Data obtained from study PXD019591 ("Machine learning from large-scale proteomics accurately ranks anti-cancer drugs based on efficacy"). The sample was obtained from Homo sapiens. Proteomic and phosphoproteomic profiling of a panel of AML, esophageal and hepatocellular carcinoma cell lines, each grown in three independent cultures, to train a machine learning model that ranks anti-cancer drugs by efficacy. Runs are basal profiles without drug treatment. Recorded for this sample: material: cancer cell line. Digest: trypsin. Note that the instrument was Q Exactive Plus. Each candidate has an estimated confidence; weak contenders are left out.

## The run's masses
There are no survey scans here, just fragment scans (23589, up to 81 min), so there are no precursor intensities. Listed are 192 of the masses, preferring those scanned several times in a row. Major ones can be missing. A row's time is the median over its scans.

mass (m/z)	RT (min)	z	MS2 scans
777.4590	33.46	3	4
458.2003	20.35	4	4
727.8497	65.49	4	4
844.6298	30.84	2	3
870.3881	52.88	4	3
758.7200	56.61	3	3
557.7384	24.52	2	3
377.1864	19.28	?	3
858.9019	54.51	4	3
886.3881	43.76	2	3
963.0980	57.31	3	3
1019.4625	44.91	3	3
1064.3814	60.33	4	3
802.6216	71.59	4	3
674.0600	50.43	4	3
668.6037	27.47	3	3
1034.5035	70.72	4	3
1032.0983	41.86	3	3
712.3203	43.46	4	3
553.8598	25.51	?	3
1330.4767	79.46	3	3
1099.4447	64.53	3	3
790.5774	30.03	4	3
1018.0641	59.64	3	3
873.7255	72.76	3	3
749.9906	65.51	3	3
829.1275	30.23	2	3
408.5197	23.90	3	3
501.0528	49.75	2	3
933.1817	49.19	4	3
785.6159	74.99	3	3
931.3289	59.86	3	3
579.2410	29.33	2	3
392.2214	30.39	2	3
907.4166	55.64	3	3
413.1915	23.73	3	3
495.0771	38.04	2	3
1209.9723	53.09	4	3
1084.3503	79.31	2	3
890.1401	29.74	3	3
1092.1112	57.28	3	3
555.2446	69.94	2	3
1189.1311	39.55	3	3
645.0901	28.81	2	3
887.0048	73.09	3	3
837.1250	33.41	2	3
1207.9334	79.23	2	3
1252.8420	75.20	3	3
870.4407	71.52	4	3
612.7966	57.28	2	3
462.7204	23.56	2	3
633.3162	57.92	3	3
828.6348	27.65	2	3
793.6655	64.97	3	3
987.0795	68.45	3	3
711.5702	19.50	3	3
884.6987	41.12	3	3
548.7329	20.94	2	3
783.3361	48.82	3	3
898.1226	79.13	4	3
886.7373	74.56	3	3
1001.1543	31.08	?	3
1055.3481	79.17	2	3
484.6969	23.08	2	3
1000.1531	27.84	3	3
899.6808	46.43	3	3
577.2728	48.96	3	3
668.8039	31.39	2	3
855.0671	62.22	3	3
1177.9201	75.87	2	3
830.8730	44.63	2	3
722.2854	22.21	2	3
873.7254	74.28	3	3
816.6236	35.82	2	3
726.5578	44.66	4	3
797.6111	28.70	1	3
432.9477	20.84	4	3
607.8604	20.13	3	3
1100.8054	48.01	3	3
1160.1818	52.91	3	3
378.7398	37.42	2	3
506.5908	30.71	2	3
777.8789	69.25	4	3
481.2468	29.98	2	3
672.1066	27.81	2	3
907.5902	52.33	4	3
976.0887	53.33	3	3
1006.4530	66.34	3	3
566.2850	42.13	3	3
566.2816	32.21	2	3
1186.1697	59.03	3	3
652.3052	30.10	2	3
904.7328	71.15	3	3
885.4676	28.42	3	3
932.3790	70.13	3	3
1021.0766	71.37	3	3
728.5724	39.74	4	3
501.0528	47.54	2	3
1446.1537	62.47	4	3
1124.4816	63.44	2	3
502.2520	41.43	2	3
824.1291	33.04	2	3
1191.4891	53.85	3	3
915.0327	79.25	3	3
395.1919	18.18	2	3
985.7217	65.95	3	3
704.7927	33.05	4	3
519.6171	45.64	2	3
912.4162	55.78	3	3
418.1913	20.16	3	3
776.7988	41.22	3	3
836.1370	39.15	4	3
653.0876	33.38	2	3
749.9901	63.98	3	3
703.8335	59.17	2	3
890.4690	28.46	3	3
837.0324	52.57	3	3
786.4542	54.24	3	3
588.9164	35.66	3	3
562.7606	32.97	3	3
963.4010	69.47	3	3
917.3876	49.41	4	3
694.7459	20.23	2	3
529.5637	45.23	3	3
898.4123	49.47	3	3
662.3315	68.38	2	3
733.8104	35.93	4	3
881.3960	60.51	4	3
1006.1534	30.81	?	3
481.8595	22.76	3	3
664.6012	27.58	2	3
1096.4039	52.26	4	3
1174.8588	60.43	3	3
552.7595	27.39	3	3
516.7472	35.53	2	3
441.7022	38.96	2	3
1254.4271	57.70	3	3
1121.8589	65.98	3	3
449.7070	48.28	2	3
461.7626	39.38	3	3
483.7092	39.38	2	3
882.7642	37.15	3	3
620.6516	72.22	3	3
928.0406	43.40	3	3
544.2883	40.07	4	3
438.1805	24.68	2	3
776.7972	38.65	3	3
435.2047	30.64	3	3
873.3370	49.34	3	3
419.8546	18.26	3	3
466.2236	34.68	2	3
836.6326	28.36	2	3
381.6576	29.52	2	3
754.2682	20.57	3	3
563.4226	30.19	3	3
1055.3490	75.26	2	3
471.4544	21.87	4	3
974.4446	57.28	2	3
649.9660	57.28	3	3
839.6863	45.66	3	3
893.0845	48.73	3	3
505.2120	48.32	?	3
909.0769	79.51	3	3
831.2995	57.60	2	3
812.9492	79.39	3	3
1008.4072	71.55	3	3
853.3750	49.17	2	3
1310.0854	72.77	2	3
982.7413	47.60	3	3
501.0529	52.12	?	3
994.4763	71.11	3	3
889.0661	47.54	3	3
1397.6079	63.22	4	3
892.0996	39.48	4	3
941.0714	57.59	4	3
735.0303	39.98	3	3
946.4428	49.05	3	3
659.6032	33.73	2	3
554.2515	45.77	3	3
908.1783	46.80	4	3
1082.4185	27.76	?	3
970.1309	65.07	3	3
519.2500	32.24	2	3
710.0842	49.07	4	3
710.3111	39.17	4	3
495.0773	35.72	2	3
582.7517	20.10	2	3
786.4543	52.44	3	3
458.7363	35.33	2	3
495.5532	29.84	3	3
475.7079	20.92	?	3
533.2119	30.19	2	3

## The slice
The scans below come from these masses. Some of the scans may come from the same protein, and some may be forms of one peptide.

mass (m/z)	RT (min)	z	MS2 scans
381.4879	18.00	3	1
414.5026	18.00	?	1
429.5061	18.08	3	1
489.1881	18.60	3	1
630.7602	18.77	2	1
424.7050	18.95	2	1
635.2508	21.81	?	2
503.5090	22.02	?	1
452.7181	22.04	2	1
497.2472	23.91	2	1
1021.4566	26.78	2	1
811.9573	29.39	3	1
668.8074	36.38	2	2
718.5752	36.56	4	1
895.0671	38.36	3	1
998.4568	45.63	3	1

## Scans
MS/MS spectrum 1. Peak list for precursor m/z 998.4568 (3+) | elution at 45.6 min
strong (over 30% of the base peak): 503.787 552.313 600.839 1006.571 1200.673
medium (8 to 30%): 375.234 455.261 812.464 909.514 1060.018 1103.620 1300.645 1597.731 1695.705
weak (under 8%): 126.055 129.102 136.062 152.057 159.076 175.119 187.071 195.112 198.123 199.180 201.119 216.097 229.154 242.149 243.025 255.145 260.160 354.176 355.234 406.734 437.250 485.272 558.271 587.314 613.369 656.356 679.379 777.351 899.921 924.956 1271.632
Peptide: S[+79.9663]KGS[+79.9663]LEITESQSADAEPPPPPKPDLSR, probability 0.90
Protein: Palmitoyltransferase ZDHHC5 (ZDHHC5, Q9C0B5)
Ion assignments: 159.08 is SA internal, 175.12 is y1+, 187.07 is AD internal, 195.11 is PP internal, 198.12 is b2-H3PO4+, 216.10 is SQ internal, 255.15 is b3-H3PO4+, 375.23 is y3+, 406.73 is y7++, 455.26 is y8++, 503.79 is y9++, 552.31 is y10++, 587.31 is y5+, 600.84 is y11++, 656.36 is y12-H2O++, 777.35 is b7-H3PO4+, 812.46 is y7+, 909.51 is y8+, 1006.57 is y9+, 1060.02 is y20++, 1103.62 is y10+, 1200.67 is y11+, 1300.65 is y25-H3PO4++, 1695.71 is b16-H3PO4+

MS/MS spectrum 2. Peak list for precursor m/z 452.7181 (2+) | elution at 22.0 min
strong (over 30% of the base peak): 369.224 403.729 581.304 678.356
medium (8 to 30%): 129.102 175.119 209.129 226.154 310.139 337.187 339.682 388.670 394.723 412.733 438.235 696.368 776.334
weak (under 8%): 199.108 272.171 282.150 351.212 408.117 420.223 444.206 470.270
Peptide: KPET[+79.9663]PPR, probability 0.99
Protein: Serine/arginine repetitive matrix protein 2 (SRRM2, Q9UQ35)
Ion assignments: 175.12 is y1+, 209.13 is b2-NH3+, 226.15 is b2+, 272.17 is y2+, 337.19 is b3-H2O+, 339.68 is y6-H3PO4++, 351.21 is y3-H2O+, 369.22 is y3+, 388.67 is y6++, 403.73 is p-H3PO4++, 408.12 is PET[+79.9663] internal, 438.24 is b4-H3PO4+, 444.21 is p-NH3++, 581.30 is y5-H3PO4+, 678.36 is y6-H3PO4+, 776.33 is y6+

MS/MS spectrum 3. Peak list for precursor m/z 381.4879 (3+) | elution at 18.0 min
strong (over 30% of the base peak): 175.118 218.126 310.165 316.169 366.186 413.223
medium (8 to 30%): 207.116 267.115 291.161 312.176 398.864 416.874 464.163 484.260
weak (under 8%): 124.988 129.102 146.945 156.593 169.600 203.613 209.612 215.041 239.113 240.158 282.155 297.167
Peptide: S[+79.9663]RAS[+79.9663]PATHR, probability 0.99
Protein: Serine/arginine repetitive matrix protein 2 (SRRM2, Q9UQ35)
Ion assignments: 156.59 is y2++, 175.12 is y1+, 207.12 is y3++, 239.11 is TH internal, 282.16 is y5-H2O++, 291.16 is y5++, 297.17 is b3-H3PO4+, 312.18 is y2+, 413.22 is y3+, 464.16 is b4-H3PO4+, 484.26 is y4+

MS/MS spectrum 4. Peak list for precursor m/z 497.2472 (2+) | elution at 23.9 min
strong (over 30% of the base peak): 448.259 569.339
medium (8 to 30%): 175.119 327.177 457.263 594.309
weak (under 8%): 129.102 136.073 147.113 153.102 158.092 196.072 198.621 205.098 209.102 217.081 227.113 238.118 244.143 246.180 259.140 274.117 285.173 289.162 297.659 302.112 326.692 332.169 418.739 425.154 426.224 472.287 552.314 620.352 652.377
Peptide: SRT[+79.9663]PPVTR, probability 0.99
Protein: Serine/arginine repetitive matrix protein 2 (SRRM2, Q9UQ35)
Ion assignments: 158.09 is y1-NH3+, 175.12 is y1+, 227.11 is b2-NH3+, 259.14 is y2-NH3+, 285.17 is y5++, 326.69 is y6-H3PO4++, 327.18 is b3-H3PO4+, 425.15 is b3+, 448.26 is p-H3PO4++, 472.29 is y4+, 552.31 is y5-NH3+, 569.34 is y5+, 620.35 is b6-H3PO4+, 652.38 is y6-H3PO4+

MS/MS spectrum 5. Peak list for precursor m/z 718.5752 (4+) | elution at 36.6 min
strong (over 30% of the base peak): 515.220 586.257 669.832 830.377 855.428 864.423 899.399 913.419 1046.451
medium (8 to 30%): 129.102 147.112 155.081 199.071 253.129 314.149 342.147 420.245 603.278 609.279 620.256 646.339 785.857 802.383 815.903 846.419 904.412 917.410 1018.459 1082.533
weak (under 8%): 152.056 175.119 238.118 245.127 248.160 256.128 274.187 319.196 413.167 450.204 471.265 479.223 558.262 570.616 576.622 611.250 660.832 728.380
Peptide: RGEGDAPFSEPGTTSTQRPSS[+79.9663]PETATK, probability 0.65; RGEGDAPFSEPGTTSTQRPS[+79.9663]SPETATK, probability 0.10; RGEGDAPFSEPGTTS[+79.9663]TQRPSSPETATK, probability 0.10; RGEGDAPFSEPGTT[+79.9663]STQRPSSPETATK, probability 0.05
Protein: Serine/arginine repetitive matrix protein 2 (SRRM2, Q9UQ35)
Ion assignments (best match): 129.10 is y1-H2O+, 147.11 is y1+, 155.08 is PG internal, 238.12 is PGT-H2O internal, 245.13 is PF internal, 248.16 is y2+, 256.13 is PGT internal, 319.20 is y3+, 420.25 is y4+, 450.20 is b9-H2O++, 515.22 is b5+, 558.26 is a6+, 586.26 is b6+, 609.28 is y17+++, 646.34 is y6+, 785.86 is y14++, 802.38 is a8+, 815.90 is y16-H3PO4++, 830.38 is b8+, 864.42 is y17-H3PO4++, 899.40 is b9-H2O+, 904.41 is y17-H2O++, 913.42 is y17++, 917.41 is b9+, 1018.46 is a10+, 1046.45 is b10+

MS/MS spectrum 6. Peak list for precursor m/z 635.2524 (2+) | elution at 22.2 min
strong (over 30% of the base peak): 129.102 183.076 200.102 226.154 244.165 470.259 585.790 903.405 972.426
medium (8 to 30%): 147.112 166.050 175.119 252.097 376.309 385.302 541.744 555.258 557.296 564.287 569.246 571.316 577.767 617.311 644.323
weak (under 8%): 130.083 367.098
Peptide: AQS[+79.9663]GSDSSPEPK, probability 0.95
Protein: Serine/arginine repetitive matrix protein 2 (SRRM2, Q9UQ35)
Ion assignments: 129.10 is y1-H2O+, 147.11 is y1+, 183.08 is b2-NH3+, 200.10 is b2+, 226.15 is y2-H2O+, 244.17 is y2+, 367.10 is b3+, 470.26 is y4+, 557.30 is y5+, 644.32 is y6+, 903.41 is y9+, 972.43 is y10-H3PO4+

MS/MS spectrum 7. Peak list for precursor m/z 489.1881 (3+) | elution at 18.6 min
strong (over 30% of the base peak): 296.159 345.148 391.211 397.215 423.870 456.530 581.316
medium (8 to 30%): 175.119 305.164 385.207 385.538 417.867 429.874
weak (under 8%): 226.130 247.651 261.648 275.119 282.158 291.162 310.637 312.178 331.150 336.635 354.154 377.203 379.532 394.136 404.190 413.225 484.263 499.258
Against scan 3, the neutral mass is about 323.10 Da heavier. Shared peaks include that scan's y1+, y2+, y3+, y4+ and y5++.
Peptide: S[+79.9663]RS[+79.9663]RAS[+79.9663]PATHR, probability 0.95
Protein: Serine/arginine repetitive matrix protein 2 (SRRM2, Q9UQ35)
Ion assignments: 175.12 is y1+, 226.13 is b2-H3PO4+, 275.12 is b4-H3PO4++, 282.16 is y5-H2O++, 291.16 is y5++, 310.64 is b5-H3PO4++, 312.18 is y2+, 394.14 is b6-H3PO4++, 413.23 is y3+, 456.53 is p-H3PO4+++, 484.26 is y4+, 581.32 is y5+

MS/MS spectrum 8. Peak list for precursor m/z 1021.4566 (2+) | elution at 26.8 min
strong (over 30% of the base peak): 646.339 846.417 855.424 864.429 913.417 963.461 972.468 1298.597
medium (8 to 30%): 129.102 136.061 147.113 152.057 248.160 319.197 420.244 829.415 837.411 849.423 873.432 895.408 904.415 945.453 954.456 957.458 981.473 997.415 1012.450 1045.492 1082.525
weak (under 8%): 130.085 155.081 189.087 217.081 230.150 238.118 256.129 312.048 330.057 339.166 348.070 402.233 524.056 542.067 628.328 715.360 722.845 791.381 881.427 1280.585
Peptide: SEPGTTSTQRPSS[+79.9663]PETATK, probability 0.85
Protein: Serine/arginine repetitive matrix protein 2 (SRRM2, Q9UQ35)
Ion assignments: 129.10 is y1-H2O+, 130.09 is y1-NH3+, 147.11 is y1+, 155.08 is PG internal, 189.09 is a2+, 217.08 is b2+, 230.15 is y2-H2O+, 238.12 is PGT-H2O internal, 248.16 is y2+, 256.13 is PGT internal, 319.20 is y3+, 402.23 is y4-H2O+, 420.24 is y4+, 628.33 is y6-H2O+, 646.34 is y6+, 715.36 is y7-H3PO4+, 864.43 is y17-H3PO4++, 904.42 is y17-H2O++, 913.42 is y17++, 972.47 is p-H3PO4++, 997.42 is y9+, 1012.45 is p-H2O++, 1045.49 is b10+, 1298.60 is b13-H3PO4+

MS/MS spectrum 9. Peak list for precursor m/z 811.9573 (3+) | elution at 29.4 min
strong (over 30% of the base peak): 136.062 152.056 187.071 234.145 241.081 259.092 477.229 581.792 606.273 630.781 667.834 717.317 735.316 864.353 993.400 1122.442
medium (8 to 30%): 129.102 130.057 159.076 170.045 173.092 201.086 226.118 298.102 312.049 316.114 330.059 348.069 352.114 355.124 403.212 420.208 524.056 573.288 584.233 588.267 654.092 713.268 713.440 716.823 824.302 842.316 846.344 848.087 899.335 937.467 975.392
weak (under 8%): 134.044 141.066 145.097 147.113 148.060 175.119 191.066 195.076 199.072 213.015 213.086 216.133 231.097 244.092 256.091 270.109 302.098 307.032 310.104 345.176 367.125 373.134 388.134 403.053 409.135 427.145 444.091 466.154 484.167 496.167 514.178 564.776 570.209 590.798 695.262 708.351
Peptide: AEQGS[+79.9663]EEEGEGEEEEEEGGESK, probability 0.99
Protein: ATP-binding cassette sub-family F member 1 (ABCF1, Q8NE71)
Ion assignments: 129.10 is y1-H2O+, 147.11 is y1+, 173.09 is a2+, 201.09 is b2+, 216.13 is y2-H2O+, 234.15 is y2+, 244.09 is GEG internal, 298.10 is EEG-H2O internal, 316.11 is EEG internal, 345.18 is y3-H2O+, 373.13 is EGEG internal, 388.13 is EEE internal, 420.21 is y4+, 477.23 is y5+, 584.23 is b6-H3PO4+, 588.27 is y6-H2O+, 606.27 is y6+, 713.27 is b7-H3PO4+, 735.32 is y7+, 842.32 is b8-H3PO4+, 846.34 is y8-H2O+, 864.35 is y8+, 899.34 is b9-H3PO4+, 975.39 is y9-H2O+, 993.40 is y9+, 1122.44 is y10+

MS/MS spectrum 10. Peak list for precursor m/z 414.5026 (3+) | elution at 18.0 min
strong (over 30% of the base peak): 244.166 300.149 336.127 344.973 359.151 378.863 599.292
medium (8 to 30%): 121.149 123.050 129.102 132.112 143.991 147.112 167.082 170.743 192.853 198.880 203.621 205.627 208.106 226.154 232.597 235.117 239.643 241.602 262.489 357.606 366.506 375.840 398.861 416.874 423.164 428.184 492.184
Peptide: [-17.0265]-QSHSSSS[+79.9663]PHPK, probability 0.55; [-17.0265]-QSHSS[+79.9663]SSPHPK, probability 0.25; [-17.0265]-QSHSSS[+79.9663]SPHPK, probability 0.10
Protein: Serine/arginine repetitive matrix protein 2 (SRRM2, Q9UQ35)
Ion assignments (best match): 129.10 is y1-H2O+, 147.11 is y1+, 226.15 is y2-H2O+, 239.64 is y4++, 244.17 is y2+, 336.13 is b3+, 423.16 is b4+, 492.18 is b5-H2O+

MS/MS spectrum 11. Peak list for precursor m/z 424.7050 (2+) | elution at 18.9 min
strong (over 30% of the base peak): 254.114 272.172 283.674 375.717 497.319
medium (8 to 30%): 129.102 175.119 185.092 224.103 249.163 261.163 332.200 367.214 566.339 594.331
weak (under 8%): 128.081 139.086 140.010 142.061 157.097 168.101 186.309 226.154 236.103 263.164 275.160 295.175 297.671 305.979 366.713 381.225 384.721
Peptide: SPS[+79.9663]PKPR, probability 0.90
Protein: Serine/arginine repetitive matrix protein 2 (SRRM2, Q9UQ35)
Ion assignments: 157.10 is a2+, 175.12 is y1+, 185.09 is b2+, 226.15 is PK internal, 249.16 is y4++, 254.11 is b3-H3PO4+, 272.17 is y2+, 283.67 is y5-H3PO4++, 332.20 is y6-H3PO4++, 375.72 is p-H3PO4++, 497.32 is y4+, 566.34 is y5-H3PO4+

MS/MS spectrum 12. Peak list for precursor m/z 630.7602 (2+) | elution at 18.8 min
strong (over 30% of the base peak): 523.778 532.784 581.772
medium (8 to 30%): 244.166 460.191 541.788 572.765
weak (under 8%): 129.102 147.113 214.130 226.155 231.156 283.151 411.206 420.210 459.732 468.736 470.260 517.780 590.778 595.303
Peptide: RGS[+79.9663]RSS[+79.9663]PEPK, probability 0.55; RGS[+79.9663]RS[+79.9663]SPEPK, probability 0.30; RGSRS[+79.9663]S[+79.9663]PEPK, probability 0.10
Protein: Serine/arginine repetitive matrix protein 2 (SRRM2, Q9UQ35)
Ion assignments (best match): 129.10 is y1-H2O+, 147.11 is y1+, 214.13 is b2+, 226.16 is y2-H2O+, 244.17 is y2+, 283.15 is b3-H3PO4+, 460.19 is b8-H3PO4++, 470.26 is y4+, 581.77 is p-H3PO4++

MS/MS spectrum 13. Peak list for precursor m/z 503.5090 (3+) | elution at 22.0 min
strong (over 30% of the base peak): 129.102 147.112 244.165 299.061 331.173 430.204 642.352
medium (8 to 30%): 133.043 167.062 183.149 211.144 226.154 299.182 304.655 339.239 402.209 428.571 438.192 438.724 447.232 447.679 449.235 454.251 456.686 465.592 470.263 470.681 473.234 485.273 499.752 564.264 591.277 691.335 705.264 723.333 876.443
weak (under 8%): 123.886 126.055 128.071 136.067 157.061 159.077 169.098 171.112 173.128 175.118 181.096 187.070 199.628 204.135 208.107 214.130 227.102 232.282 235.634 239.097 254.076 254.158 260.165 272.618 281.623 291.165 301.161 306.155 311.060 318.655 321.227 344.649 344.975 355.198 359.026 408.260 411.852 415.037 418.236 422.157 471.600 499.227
Peptide: GRSEC[+57.0215]DS[+79.9663]S[+79.9663]PEPK, probability 0.99
Protein: Serine/arginine repetitive matrix protein 2 (SRRM2, Q9UQ35)
Ion assignments: 129.10 is y1-H2O+, 133.04 is imm. C(cam), 147.11 is y1+, 214.13 is b2+, 226.15 is y2-H2O+, 235.63 is y4++, 244.17 is y2+, 301.16 is b3+, 355.20 is y3-H2O+, 402.21 is a4+, 430.20 is b4+, 470.26 is y4+, 705.26 is b6+

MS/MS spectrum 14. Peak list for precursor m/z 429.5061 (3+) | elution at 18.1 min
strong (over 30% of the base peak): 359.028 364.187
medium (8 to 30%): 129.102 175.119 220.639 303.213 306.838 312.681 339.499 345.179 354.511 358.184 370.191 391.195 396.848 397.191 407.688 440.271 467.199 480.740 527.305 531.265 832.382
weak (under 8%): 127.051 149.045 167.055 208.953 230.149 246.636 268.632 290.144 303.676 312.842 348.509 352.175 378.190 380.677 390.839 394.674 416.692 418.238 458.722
Peptide: GDS[+79.9663]RS[+79.9663]PSHKR, probability 0.98
Protein: Serine/arginine repetitive matrix protein 2 (SRRM2, Q9UQ35)
Ion assignments: 175.12 is y1+, 220.64 is y3++, 303.21 is y2+, 303.68 is y5-H2O++, 312.68 is y5++, 396.85 is p-H3PO4+++, 440.27 is y3+, 527.31 is y4+

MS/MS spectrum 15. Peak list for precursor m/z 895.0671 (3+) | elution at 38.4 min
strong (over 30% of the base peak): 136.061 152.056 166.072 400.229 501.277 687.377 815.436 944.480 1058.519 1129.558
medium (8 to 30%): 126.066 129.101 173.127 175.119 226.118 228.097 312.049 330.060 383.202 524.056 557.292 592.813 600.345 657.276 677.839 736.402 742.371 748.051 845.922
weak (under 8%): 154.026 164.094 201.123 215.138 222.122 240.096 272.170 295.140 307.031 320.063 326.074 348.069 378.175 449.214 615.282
Peptide: SGT[+79.9663]PPRQGSITS[+79.9663]PQANEQSVTPQR, probability 0.40; SGT[+79.9663]PPRQGS[+79.9663]ITSPQANEQSVTPQR, probability 0.15; S[+79.9663]GTPPRQGSITS[+79.9663]PQANEQSVTPQR, probability 0.15; SGT[+79.9663]PPRQGSIT[+79.9663]SPQANEQSVTPQR, probability 0.10
Protein: Serine/arginine repetitive matrix protein 2 (SRRM2, Q9UQ35), if the peptide is right
Ion assignments (best match): 173.13 is SI-CO internal, 175.12 is y1+, 201.12 is SI internal, 215.14 is IT internal, 226.12 is PQ internal, 228.10 is b3-H3PO4+, 326.07 is b3+, 383.20 is y3-NH3+, 400.23 is y3+, 501.28 is y4+, 600.35 is y5+, 677.84 is y12++, 687.38 is y6+, 815.44 is y7+, 944.48 is y8+, 1058.52 is y9+, 1129.56 is y10+

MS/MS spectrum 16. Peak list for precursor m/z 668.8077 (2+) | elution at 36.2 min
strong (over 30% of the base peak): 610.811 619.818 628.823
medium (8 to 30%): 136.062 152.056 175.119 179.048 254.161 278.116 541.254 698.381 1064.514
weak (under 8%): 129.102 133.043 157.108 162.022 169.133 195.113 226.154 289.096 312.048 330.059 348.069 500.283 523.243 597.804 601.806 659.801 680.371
Peptide: RPSMS[+79.9663]PTPLDR, probability 0.75
Protein: Serine/arginine repetitive matrix protein 2 (SRRM2, Q9UQ35), if the peptide is right
Ion assignments: 157.11 is y1-H2O+, 175.12 is y1+, 254.16 is b2+, 500.28 is y4+, 541.25 is b5-H3PO4+, 619.82 is p-H3PO4++, 659.80 is p-H2O++, 680.37 is y6-H2O+, 698.38 is y6+, 1064.51 is b10-H3PO4+

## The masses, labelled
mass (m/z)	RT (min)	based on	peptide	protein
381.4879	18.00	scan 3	S[+79.9663]RAS[+79.9663]PATHR	SRRM2
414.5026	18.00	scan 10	[-17.0265]-QSHSSSS[+79.9663]PHPK (site uncertain)	SRRM2
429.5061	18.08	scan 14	GDS[+79.9663]RS[+79.9663]PSHKR	SRRM2
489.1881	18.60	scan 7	S[+79.9663]RS[+79.9663]RAS[+79.9663]PATHR	SRRM2
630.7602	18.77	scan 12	RGS[+79.9663]RSS[+79.9663]PEPK (site uncertain)	SRRM2
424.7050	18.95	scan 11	SPS[+79.9663]PKPR	SRRM2
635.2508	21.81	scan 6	AQS[+79.9663]GSDSSPEPK	SRRM2
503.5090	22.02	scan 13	GRSEC[+57.0215]DS[+79.9663]S[+79.9663]PEPK	SRRM2
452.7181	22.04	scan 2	KPET[+79.9663]PPR	SRRM2
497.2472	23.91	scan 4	SRT[+79.9663]PPVTR	SRRM2
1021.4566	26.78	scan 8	SEPGTTSTQRPSS[+79.9663]PETATK	SRRM2
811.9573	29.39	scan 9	AEQGS[+79.9663]EEEGEGEEEEEEGGESK	ABCF1
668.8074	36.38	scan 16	RPSMS[+79.9663]PTPLDR (uncertain)	SRRM2, if the peptide is right
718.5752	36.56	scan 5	RGEGDAPFSEPGTTSTQRPSS[+79.9663]PETATK (site uncertain)	SRRM2
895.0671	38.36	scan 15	SGT[+79.9663]PPRQGSITS[+79.9663]PQANEQSVTPQR (only a guess)	SRRM2, if the peptide is right
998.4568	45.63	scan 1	S[+79.9663]KGS[+79.9663]LEITESQSADAEPPPPPKPDLSR	ZDHHC5

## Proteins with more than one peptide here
- Scans 2, 3, 4, 5, 6, 7, 8, 10, 11, 12, 13 and 14: 12 peptides of Serine/arginine repetitive matrix protein 2 (SRRM2, Q9UQ35). These scans cover residues 303-329, 833-843, 980-986, 1476-1487, 1614-1625, 1670-1679, 1762-1768, 1864-1874, 1925-1932 and 2725-2734 of its 2752 residues. Scans 15 and 16 may belong here too.